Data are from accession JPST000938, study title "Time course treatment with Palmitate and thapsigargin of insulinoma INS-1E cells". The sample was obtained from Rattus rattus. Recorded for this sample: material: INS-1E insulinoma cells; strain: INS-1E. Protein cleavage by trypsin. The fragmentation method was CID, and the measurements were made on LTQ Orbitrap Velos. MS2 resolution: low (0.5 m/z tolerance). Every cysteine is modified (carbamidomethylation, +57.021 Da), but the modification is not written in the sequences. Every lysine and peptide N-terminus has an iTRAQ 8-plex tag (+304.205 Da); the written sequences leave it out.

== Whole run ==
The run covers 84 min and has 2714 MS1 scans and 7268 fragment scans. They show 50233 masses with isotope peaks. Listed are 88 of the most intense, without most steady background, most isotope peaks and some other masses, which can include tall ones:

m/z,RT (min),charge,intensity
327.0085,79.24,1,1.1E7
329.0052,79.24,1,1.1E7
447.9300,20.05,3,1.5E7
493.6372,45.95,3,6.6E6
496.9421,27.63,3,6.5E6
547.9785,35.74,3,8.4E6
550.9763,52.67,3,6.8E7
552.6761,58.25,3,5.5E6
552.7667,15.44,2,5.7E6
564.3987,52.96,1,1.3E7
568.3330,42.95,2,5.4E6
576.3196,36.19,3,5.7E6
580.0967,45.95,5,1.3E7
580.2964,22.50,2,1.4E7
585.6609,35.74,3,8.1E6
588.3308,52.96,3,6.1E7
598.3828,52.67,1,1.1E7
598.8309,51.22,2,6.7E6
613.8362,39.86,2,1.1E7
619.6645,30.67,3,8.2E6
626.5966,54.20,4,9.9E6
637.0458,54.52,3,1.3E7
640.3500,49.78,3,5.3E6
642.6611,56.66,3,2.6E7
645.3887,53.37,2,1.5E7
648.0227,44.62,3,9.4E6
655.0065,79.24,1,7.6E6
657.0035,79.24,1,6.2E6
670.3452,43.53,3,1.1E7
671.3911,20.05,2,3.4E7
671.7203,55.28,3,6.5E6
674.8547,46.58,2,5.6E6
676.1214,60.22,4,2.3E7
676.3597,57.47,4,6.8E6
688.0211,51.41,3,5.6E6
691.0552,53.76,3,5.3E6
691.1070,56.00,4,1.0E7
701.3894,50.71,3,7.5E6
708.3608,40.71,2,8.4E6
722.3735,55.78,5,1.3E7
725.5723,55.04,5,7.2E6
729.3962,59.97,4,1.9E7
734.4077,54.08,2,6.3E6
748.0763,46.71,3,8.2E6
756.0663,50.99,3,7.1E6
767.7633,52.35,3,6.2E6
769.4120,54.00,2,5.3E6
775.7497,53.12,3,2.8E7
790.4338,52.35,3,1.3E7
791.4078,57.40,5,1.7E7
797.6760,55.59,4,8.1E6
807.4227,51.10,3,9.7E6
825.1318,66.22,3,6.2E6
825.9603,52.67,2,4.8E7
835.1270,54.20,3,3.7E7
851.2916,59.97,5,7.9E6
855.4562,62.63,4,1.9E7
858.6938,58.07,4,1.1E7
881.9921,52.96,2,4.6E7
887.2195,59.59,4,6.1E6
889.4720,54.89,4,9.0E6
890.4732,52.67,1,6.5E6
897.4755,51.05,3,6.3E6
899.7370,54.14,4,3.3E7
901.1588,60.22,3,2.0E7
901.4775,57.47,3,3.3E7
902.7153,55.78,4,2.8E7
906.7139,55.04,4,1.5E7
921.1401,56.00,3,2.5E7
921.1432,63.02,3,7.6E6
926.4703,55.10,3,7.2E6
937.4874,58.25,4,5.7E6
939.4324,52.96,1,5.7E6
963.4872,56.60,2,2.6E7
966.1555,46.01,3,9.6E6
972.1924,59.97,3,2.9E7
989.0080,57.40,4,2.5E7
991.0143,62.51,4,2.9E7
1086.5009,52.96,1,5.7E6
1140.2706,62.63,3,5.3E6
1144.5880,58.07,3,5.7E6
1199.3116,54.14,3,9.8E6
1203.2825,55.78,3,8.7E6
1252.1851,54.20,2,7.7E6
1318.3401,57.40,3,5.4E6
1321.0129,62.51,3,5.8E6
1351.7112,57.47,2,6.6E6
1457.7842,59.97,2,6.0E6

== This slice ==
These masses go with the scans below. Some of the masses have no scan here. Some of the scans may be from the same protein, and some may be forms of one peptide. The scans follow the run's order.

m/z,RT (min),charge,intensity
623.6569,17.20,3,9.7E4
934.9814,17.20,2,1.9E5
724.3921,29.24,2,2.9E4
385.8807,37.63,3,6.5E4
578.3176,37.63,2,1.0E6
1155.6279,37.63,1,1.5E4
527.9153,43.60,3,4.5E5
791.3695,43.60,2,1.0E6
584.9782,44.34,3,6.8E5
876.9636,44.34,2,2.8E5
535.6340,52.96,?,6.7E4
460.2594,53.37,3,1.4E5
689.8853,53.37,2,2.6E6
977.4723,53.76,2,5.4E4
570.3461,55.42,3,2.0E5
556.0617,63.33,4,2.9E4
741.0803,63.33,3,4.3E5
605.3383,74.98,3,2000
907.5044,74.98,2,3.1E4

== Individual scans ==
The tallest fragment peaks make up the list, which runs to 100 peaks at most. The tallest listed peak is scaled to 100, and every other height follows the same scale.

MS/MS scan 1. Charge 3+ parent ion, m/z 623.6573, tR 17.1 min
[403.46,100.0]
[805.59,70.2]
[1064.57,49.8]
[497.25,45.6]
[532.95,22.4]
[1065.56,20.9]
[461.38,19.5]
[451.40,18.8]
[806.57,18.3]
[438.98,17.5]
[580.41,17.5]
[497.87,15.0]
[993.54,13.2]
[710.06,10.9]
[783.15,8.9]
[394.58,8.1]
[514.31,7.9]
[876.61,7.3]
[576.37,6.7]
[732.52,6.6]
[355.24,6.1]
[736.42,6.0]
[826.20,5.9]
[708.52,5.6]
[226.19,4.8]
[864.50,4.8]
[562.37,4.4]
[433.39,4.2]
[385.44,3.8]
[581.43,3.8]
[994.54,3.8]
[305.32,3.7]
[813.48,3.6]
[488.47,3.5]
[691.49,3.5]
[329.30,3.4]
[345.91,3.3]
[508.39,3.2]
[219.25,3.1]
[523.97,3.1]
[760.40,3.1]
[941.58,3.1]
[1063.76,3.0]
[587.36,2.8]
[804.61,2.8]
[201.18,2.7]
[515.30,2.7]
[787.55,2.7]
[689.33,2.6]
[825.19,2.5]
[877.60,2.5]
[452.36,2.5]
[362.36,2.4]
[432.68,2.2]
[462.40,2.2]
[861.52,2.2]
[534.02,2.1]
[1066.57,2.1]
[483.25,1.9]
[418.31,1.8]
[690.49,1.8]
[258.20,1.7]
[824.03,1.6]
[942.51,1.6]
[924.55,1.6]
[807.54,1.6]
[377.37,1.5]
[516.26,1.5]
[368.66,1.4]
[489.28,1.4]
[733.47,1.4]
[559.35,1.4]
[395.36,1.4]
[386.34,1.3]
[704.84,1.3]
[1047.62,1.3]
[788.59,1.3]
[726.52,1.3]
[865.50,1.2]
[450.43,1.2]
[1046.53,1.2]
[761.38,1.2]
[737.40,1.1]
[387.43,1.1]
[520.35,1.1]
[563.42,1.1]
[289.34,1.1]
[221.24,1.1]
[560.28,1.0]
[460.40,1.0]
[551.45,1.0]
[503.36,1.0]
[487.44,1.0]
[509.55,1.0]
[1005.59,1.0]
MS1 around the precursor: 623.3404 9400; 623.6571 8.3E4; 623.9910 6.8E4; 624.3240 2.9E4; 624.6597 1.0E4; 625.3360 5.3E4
Top hit: GVDCQEAPQEK (confidence 99%)
What each peak is: 451.40 y(1); 580.41 y(2); 708.52 y(3); 805.59 y(4); 403.46 y(4)^2+; 876.61 y(5); 438.98 y(5)^2+; 362.36 b(1); 461.38 b(2); 576.37 b(3); 736.42 b(4); 864.50 b(5); 993.54 b(6); 497.25 b(6)^2+; 1064.57 b(7); 532.95 b(7)^2+; 710.06 b(10)^2+; 691.49 y(3)-NH3; 787.55 y(4)-H2O; 452.36 y(1) isotope; 462.40 b(2) isotope; 737.40 b(4) isotope; 788.59 y(4)-H2O isotope; 806.57 y(4) isotope; 865.50 b(5) isotope; 877.60 y(5) isotope; 994.54 b(6) isotope; 1065.56 b(7) isotope

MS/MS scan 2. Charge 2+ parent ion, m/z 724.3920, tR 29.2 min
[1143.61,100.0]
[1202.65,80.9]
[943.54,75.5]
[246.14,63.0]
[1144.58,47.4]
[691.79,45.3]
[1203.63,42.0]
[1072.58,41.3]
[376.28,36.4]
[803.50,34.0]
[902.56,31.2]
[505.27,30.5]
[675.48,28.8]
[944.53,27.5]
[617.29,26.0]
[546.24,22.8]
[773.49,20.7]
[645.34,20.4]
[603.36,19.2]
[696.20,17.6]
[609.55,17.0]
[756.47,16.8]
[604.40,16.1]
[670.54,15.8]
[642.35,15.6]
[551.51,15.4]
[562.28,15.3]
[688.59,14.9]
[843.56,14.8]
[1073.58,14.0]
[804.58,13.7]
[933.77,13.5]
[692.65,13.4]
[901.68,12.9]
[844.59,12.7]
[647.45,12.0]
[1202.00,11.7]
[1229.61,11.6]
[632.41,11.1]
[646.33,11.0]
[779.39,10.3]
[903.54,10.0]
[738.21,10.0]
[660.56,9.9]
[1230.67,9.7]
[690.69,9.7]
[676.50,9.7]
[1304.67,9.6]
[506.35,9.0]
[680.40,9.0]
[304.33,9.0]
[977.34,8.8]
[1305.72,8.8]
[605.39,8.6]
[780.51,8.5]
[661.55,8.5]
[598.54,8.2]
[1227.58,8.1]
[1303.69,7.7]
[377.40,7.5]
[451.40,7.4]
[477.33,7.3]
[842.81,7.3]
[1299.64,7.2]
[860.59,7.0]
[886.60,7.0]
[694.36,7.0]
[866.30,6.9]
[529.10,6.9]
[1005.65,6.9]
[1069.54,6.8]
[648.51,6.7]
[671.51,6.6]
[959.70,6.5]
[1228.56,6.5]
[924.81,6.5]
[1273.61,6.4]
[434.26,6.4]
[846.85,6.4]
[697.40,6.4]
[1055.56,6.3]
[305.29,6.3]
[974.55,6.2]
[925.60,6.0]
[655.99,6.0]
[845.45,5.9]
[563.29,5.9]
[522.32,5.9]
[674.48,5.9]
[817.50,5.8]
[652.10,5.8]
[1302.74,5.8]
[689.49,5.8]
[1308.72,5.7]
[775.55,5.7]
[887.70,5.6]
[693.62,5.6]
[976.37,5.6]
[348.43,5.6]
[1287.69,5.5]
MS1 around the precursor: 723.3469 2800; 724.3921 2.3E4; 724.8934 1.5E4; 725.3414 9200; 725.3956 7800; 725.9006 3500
Top hit: AEGLQVGQDAR (confidence 99%)
What each peak is: 246.14 y(2); 546.24 y(5); 645.34 y(6); 773.49 y(7); 886.60 y(8); 943.54 y(9); 1072.58 y(10); 376.28 b(1); 505.27 b(2); 562.28 b(3); 675.48 b(4); 803.50 b(5); 902.56 b(6); 959.70 b(7); 1202.65 b(9); 1273.61 b(10); 1055.56 y(10)-NH3; 1069.54 b(8)-H2O; 348.43 a(1); 477.33 a(2); 647.45 a(4); 775.55 a(5); 377.40 b(1) isotope; 506.35 b(2) isotope; 563.29 b(3) isotope; 646.33 y(6) isotope; 676.50 b(4) isotope; 804.58 b(5) isotope; 903.54 b(6) isotope; 944.53 y(9) isotope; 1073.58 y(10) isotope; 1203.63 b(9) isotope

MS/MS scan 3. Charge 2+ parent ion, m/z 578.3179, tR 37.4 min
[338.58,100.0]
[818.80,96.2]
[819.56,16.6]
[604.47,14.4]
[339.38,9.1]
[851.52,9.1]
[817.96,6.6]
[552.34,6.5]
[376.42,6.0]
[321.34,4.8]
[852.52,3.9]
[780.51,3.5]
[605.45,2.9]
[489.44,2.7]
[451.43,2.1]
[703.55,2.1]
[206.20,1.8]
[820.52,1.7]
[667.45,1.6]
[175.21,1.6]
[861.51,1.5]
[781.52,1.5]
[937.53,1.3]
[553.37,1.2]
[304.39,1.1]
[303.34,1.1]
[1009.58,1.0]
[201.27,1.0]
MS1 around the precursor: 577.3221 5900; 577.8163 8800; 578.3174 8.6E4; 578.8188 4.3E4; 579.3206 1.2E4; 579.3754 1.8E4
Top hit: ALDVDYR (confidence 99%)
What each peak is: 175.21 y(1); 552.34 y(4); 780.51 y(6); 376.42 b(1); 489.44 b(2); 604.47 b(3); 703.55 b(4); 818.80 b(5); 321.34 y(2)-NH3; 553.37 y(4) isotope; 605.45 b(3) isotope; 781.52 y(6) isotope

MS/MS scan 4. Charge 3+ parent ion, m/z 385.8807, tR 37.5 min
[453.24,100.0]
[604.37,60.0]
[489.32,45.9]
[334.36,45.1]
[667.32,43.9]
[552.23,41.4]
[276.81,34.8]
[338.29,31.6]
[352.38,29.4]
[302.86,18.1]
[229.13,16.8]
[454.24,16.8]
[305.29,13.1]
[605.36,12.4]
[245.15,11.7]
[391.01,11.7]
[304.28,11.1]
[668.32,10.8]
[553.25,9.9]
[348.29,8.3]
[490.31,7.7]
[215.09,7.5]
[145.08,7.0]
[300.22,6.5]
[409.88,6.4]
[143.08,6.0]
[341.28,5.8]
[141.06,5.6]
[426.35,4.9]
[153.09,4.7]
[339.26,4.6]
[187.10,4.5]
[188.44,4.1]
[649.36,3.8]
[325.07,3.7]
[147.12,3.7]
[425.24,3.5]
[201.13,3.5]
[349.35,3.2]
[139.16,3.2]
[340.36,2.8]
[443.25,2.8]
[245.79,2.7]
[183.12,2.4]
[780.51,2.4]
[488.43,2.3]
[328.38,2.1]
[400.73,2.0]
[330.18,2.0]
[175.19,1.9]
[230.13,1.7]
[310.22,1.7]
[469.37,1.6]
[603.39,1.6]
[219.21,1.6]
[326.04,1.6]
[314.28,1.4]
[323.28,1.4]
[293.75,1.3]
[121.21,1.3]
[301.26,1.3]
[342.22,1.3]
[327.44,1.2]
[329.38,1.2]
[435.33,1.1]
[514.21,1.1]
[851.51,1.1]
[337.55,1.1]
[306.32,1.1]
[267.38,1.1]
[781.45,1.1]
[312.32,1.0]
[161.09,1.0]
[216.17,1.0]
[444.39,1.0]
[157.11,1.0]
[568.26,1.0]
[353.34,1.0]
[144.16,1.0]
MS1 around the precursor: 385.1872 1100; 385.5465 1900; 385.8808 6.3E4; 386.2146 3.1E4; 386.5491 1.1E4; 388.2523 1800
Same neutral mass as scan 3, in a different charge state and at about the same time. Recurring here: scan 3's b(2), b(3), y(4) and y(6).
Top hit: ALDVDYR (confidence 99%)
What each peak is: 338.29 y(2); 453.24 y(3); 552.23 y(4); 276.81 y(4)^2+; 667.32 y(5); 334.36 y(5)^2+; 780.51 y(6); 391.01 y(6)^2+; 489.32 b(2); 245.15 b(2)^2+; 604.37 b(3); 302.86 b(3)^2+; 352.38 b(4)^2+; 409.88 b(5)^2+; 400.73 b(5)-H2O^2+; 348.29 a(1); 454.24 y(3) isotope; 490.31 b(2) isotope; 553.25 y(4) isotope; 605.36 b(3) isotope; 668.32 y(5) isotope; 781.45 y(6) isotope

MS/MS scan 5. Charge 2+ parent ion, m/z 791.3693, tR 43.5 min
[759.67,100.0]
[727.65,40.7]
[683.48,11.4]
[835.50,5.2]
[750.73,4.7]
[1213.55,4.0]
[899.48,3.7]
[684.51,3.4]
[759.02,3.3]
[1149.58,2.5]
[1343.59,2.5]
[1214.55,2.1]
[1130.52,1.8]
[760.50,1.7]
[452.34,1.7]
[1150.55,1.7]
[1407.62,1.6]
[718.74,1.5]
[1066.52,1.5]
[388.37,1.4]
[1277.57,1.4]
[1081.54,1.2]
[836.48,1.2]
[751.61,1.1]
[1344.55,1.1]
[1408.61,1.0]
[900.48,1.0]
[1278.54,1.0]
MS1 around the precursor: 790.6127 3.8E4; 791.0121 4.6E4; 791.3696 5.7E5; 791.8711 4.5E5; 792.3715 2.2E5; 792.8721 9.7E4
Top hit: M(+15.99)ANM(+15.99)DFVFDR (confidence 90%)
What each peak is: 683.48 y(5); 452.34 b(1); 899.48 b(5); 684.51 y(5) isotope; 900.48 b(5) isotope

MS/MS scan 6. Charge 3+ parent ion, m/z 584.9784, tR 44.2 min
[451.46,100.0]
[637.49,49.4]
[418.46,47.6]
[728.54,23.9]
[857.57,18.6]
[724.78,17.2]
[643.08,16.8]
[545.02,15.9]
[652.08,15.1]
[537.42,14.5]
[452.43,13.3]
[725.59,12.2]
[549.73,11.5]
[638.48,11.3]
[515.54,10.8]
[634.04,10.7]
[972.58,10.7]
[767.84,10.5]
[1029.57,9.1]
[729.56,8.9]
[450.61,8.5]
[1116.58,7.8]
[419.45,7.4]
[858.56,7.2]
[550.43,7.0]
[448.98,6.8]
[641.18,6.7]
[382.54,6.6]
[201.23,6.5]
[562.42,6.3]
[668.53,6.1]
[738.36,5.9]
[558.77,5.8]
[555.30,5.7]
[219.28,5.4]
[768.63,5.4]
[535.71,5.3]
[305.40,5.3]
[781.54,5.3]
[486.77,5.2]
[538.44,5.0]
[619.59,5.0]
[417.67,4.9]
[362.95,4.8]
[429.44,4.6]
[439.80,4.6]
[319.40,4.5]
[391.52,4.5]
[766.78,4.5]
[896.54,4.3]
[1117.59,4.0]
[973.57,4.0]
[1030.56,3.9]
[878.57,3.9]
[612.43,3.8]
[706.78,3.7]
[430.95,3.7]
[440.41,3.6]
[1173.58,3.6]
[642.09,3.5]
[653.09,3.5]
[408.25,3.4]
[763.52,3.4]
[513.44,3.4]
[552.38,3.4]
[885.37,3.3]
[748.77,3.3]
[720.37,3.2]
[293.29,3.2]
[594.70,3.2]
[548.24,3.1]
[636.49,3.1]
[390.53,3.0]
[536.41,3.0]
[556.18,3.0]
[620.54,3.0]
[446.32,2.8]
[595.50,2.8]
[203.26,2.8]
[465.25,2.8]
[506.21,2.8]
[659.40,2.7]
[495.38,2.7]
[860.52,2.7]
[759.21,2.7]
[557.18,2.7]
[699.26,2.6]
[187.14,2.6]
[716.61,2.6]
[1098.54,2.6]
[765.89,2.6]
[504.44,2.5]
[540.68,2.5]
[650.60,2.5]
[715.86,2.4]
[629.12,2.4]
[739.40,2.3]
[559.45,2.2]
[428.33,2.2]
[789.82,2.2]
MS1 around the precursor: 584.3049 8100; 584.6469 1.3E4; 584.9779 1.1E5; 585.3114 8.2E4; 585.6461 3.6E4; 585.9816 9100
Top hit: LFYEDGSGEK (confidence 99%)
What each peak is: 451.46 y(1); 637.49 y(3); 781.54 y(5); 896.54 y(6); 513.44 y(7)^2+; 418.46 b(1); 728.54 b(3); 857.57 b(4); 972.58 b(5); 1029.57 b(6); 515.54 b(6)^2+; 1116.58 b(7); 1173.58 b(8); 652.08 b(9)^2+; 562.42 y(2)-H2O; 643.08 b(9)-H2O^2+; 537.42 a(2); 419.45 b(1) isotope; 452.43 y(1) isotope; 638.48 y(3) isotope; 729.56 b(3) isotope; 858.56 b(4) isotope; 973.57 b(5) isotope; 1030.56 b(6) isotope; 1117.59 b(7) isotope

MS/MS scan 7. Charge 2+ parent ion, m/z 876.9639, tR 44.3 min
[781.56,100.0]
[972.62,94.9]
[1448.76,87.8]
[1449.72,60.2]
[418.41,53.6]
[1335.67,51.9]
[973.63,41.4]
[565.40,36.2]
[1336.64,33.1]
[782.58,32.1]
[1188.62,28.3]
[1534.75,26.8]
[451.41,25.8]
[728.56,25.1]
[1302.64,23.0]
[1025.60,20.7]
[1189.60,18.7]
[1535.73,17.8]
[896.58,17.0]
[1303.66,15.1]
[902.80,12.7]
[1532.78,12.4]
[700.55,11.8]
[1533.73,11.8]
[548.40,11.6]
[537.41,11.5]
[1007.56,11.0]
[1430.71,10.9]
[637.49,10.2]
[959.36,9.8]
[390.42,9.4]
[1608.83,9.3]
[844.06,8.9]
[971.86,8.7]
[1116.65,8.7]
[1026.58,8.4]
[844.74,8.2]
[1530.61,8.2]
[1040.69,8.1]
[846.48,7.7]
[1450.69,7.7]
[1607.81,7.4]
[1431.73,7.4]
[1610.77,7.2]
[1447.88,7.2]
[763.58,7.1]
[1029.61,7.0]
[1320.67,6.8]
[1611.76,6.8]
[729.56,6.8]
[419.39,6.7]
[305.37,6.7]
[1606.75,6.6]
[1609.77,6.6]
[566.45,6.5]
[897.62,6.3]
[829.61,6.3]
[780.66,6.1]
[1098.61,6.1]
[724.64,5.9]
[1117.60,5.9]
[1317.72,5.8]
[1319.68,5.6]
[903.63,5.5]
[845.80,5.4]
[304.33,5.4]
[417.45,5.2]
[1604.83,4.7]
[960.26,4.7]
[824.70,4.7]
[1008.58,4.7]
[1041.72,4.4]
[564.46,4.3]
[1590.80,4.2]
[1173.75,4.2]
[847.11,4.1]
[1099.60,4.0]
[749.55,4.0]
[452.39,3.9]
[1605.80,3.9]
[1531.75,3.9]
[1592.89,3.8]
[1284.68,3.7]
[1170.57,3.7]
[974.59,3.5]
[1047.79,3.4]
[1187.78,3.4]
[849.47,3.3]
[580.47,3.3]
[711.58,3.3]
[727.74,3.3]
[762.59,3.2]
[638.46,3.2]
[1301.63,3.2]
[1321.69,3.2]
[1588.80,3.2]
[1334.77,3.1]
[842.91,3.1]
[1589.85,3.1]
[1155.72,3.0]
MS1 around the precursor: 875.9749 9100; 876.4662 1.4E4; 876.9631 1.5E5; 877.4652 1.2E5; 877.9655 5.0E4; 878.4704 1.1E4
Same neutral mass as scan 6, in a different charge state and at about the same time. Recurring here: that scan's b(5), b(6), b(7), b(8), y(1), y(3), y(5) and y(6).
Top hit: LFYEDGSGEK (confidence 99%)
What each peak is: 451.41 y(1); 580.47 y(2); 637.49 y(3); 724.64 y(4); 781.56 y(5); 896.58 y(6); 1025.60 y(7); 1188.62 y(8); 1335.67 y(9); 418.41 b(1); 565.40 b(2); 728.56 b(3); 972.62 b(5); 1029.61 b(6); 1116.65 b(7); 1173.75 b(8); 1302.64 b(9); 763.58 y(5)-H2O; 1007.56 y(7)-H2O; 1170.57 y(8)-H2O; 1317.72 y(9)-H2O; 548.40 b(2)-NH3; 1098.61 b(7)-H2O; 1155.72 b(8)-H2O; 1284.68 b(9)-H2O; 390.42 a(1); 537.41 a(2); 700.55 a(3); 829.61 a(4); 419.39 b(1) isotope; 452.39 y(1) isotope; 566.45 b(2) isotope; 638.46 y(3) isotope; 729.56 b(3) isotope; 782.58 y(5) isotope; 897.62 y(6) isotope; 973.63 b(5) isotope; 1026.58 y(7) isotope; 1099.60 b(7)-H2O isotope; 1117.60 b(7) isotope; 1189.60 y(8) isotope; 1303.66 b(9) isotope; 1336.64 y(9) isotope

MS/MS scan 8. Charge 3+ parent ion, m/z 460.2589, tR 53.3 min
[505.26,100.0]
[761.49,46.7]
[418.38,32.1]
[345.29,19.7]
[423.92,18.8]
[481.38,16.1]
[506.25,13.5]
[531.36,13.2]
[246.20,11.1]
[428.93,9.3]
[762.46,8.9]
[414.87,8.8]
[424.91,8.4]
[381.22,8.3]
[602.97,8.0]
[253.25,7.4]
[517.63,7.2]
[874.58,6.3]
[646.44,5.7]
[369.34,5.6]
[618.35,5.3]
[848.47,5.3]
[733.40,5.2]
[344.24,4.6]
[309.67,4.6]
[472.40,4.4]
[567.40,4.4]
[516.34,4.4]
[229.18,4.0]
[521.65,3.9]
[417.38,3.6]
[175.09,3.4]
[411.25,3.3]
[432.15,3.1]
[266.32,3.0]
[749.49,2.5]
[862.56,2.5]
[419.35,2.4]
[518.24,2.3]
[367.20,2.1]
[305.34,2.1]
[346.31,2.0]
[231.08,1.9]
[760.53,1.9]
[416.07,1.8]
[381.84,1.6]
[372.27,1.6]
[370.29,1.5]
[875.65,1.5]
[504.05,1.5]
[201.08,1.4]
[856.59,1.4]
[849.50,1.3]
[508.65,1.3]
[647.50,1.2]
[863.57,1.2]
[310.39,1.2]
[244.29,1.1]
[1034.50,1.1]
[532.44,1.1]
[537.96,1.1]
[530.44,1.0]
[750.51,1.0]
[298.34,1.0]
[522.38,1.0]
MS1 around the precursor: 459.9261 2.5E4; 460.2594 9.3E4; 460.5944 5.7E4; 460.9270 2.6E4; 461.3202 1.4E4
Top hit: ILDDICVAR (confidence 99%)
What each peak is: 175.09 y(1); 246.20 y(2); 345.29 y(3); 505.26 y(4); 253.25 y(4)^2+; 618.35 y(5); 309.67 y(5)^2+; 733.40 y(6); 367.20 y(6)^2+; 848.47 y(7); 481.38 y(8)^2+; 418.38 b(1); 531.36 b(2); 646.44 b(3); 761.49 b(4); 381.22 b(4)^2+; 874.58 b(5); 567.40 b(7)^2+; 602.97 b(8)^2+; 229.18 y(2)-NH3; 472.40 y(8)-H2O^2+; 428.93 b(5)-H2O^2+; 419.35 b(1) isotope; 506.25 y(4) isotope; 532.44 b(2) isotope; 647.50 b(3) isotope; 762.46 b(4) isotope; 849.50 y(7) isotope; 875.65 b(5) isotope

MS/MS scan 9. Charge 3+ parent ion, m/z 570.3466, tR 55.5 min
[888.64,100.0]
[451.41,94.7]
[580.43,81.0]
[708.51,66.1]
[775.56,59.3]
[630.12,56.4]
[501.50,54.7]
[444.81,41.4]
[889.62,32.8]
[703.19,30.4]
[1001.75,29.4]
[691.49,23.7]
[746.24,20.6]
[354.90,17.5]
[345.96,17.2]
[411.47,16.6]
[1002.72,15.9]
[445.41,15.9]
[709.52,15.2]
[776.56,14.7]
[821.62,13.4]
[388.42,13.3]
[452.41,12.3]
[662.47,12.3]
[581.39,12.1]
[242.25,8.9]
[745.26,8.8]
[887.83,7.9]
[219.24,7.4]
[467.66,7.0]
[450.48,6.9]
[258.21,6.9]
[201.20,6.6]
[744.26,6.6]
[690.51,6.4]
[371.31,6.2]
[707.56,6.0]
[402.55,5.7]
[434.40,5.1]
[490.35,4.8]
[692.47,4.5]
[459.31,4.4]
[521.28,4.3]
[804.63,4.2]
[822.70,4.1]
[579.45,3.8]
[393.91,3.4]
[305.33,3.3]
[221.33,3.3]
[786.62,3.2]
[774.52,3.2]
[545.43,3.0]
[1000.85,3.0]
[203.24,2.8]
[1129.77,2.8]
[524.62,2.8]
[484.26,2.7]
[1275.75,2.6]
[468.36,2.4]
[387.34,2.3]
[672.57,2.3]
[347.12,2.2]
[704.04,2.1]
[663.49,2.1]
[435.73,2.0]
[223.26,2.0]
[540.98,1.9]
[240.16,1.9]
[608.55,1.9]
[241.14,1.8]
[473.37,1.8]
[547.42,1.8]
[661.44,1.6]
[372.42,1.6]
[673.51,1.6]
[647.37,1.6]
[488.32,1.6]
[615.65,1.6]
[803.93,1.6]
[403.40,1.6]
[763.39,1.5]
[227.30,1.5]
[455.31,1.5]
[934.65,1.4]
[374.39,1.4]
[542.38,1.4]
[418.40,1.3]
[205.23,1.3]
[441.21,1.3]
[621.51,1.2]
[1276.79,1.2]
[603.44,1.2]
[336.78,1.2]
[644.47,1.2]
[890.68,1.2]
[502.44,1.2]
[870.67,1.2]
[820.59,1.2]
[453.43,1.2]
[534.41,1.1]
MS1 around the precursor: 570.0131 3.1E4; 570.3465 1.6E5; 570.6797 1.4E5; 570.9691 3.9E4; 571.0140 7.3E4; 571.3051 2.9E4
Top hit: ELDILLQEK (confidence 99%)
What each peak is: 451.41 y(1); 580.43 y(2); 708.51 y(3); 354.90 y(3)^2+; 821.62 y(4); 411.47 y(4)^2+; 934.65 y(5); 524.62 y(6)^2+; 1275.75 y(8); 662.47 b(3); 775.56 b(4); 388.42 b(4)^2+; 888.64 b(5); 444.81 b(5)^2+; 1001.75 b(6); 501.50 b(6)^2+; 1129.77 b(7); 630.12 b(8)^2+; 690.51 y(3)-H2O; 691.49 y(3)-NH3; 452.41 y(1) isotope; 581.39 y(2) isotope; 663.49 b(3) isotope; 692.47 y(3)-NH3 isotope; 709.52 y(3) isotope; 776.56 b(4) isotope; 822.70 y(4) isotope; 889.62 b(5) isotope; 1002.72 b(6) isotope; 1276.79 y(8) isotope

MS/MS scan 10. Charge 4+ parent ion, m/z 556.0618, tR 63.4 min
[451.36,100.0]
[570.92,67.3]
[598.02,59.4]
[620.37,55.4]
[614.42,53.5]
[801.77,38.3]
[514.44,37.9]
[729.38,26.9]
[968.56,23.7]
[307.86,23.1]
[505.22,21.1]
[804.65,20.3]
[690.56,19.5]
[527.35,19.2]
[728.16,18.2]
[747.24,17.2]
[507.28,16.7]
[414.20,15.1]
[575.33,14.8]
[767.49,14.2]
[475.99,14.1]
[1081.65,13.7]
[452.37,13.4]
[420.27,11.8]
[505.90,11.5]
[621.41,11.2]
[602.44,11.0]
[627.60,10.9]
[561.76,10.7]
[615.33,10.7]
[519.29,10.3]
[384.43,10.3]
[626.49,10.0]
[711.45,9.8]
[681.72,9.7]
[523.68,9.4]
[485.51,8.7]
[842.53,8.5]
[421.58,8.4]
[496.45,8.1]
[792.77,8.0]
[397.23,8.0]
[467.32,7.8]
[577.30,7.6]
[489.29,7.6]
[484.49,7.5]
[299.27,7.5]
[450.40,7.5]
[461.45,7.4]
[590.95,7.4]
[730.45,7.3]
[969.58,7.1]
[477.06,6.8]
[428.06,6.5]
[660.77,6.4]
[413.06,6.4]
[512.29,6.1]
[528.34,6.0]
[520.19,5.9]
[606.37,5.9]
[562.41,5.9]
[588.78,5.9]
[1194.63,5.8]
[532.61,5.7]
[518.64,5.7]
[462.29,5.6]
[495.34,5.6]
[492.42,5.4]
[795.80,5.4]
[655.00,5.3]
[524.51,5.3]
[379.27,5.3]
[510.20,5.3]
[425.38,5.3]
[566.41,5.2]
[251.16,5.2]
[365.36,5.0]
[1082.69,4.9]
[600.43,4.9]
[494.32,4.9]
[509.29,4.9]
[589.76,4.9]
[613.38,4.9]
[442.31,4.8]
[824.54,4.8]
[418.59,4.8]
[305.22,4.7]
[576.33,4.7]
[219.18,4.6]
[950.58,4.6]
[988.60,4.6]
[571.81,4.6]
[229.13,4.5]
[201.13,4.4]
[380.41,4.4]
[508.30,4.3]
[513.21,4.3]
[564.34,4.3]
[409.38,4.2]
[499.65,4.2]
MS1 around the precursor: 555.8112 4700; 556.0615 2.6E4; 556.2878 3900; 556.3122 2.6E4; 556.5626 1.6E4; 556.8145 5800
Top hit: DSIFSNLIGQLDYK (confidence 99%)
What each peak is: 451.36 y(1); 614.42 y(2); 307.86 y(2)^2+; 729.38 y(3); 842.53 y(4); 514.44 y(6)^2+; 570.92 y(7)^2+; 627.60 y(8)^2+; 728.16 y(10)^2+; 801.77 y(11)^2+; 420.27 b(1); 507.28 b(2); 620.37 b(3); 767.49 b(4); 384.43 b(4)^2+; 968.56 b(6); 1081.65 b(7); 1194.63 b(8); 598.02 b(8)^2+; 626.49 b(9)^2+; 690.56 b(10)^2+; 747.24 b(11)^2+; 804.65 b(12)^2+; 711.45 y(3)-H2O; 824.54 y(4)-H2O; 489.29 b(2)-H2O; 602.44 b(3)-H2O; 452.37 y(1) isotope; 508.30 b(2) isotope; 615.33 y(2) isotope; 621.41 b(3) isotope; 730.45 y(3) isotope; 969.58 b(6) isotope; 1082.69 b(7) isotope

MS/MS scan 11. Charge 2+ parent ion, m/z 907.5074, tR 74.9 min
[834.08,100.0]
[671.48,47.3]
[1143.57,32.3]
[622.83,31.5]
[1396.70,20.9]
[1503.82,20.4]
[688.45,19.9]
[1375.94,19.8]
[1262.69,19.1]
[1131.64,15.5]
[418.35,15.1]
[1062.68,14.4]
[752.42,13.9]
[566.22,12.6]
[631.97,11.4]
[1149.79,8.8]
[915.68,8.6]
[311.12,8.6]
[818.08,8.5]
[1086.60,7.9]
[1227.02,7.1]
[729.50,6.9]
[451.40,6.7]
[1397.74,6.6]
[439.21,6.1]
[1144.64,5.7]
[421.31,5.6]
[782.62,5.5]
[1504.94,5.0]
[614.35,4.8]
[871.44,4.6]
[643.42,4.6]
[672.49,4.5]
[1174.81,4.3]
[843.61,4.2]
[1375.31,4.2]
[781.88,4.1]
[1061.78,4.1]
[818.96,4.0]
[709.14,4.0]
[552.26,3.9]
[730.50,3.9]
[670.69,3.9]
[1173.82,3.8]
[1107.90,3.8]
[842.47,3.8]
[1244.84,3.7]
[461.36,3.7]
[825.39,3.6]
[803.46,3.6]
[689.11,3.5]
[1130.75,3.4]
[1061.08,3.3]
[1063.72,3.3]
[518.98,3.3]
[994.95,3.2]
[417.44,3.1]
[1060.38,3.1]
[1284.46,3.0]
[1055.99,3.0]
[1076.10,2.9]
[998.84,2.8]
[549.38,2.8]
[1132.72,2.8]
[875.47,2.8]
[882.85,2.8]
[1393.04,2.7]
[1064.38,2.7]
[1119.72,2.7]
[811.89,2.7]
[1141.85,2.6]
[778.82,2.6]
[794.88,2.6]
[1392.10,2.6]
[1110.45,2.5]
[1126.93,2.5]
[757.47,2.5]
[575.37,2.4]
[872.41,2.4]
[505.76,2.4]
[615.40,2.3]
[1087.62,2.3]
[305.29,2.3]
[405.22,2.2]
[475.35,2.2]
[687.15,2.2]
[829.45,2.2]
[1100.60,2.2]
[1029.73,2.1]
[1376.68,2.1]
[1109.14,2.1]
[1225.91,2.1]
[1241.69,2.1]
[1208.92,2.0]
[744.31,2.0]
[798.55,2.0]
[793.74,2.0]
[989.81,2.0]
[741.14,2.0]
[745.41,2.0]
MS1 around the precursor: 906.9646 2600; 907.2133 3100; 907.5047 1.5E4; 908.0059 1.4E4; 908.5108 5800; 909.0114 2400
Top hit: LGPVPFFSLLQYE (confidence 99%)
What each peak is: 311.12 y(2); 439.21 y(3); 552.26 y(4); 752.42 y(6); 1143.57 y(9); 1396.70 y(12); 418.35 b(1); 475.35 b(2); 671.48 b(4); 915.68 b(6); 1062.68 b(7); 1149.79 b(8); 1262.69 b(9); 1375.94 b(10); 1503.82 b(11); 1131.64 b(8)-H2O; 1244.84 b(9)-H2O; 643.42 a(4); 672.49 b(4) isotope; 1063.72 b(7) isotope; 1132.72 b(8)-H2O isotope; 1144.64 y(9) isotope; 1397.74 y(12) isotope; 1504.94 b(11) isotope

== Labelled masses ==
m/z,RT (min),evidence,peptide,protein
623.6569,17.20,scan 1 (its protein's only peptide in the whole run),GVDCQEAPQEK,Atrx (rests on one peptide)
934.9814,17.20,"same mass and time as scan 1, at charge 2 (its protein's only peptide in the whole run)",GVDCQEAPQEK,Atrx (rests on one peptide)
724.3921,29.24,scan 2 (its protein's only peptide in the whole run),AEGLQVGQDAR,Atxn2l (rests on one peptide)
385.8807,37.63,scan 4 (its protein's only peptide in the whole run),ALDVDYR,Crnkl1 (rests on one peptide)
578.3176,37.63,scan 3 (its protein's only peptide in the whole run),ALDVDYR,Crnkl1 (rests on one peptide)
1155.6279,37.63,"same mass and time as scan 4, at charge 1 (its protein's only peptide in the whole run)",ALDVDYR,Crnkl1 (rests on one peptide)
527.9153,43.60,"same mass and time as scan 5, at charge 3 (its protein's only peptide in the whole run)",M(+15.99)ANM(+15.99)DFVFDR,Cmtr1 (rests on one peptide)
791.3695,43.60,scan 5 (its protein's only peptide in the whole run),M(+15.99)ANM(+15.99)DFVFDR,Cmtr1 (rests on one peptide)
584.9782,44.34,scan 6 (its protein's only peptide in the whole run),LFYEDGSGEK,Plxnb2 (rests on one peptide)
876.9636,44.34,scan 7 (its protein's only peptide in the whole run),LFYEDGSGEK,Plxnb2 (rests on one peptide)
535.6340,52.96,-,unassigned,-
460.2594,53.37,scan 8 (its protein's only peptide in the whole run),ILDDICVAR,Kars1 (rests on one peptide)
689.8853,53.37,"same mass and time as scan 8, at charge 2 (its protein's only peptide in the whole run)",ILDDICVAR,Kars1 (rests on one peptide)
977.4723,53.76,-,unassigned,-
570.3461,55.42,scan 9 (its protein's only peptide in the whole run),ELDILLQEK,Dhx36 (rests on one peptide)
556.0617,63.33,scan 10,DSIFSNLIGQLDYK,Hadha
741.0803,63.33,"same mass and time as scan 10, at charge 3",DSIFSNLIGQLDYK,Hadha
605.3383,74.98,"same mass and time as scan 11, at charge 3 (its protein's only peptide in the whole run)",LGPVPFFSLLQYE,Aprt (rests on one peptide)
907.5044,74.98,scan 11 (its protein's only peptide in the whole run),LGPVPFFSLLQYE,Aprt (rests on one peptide)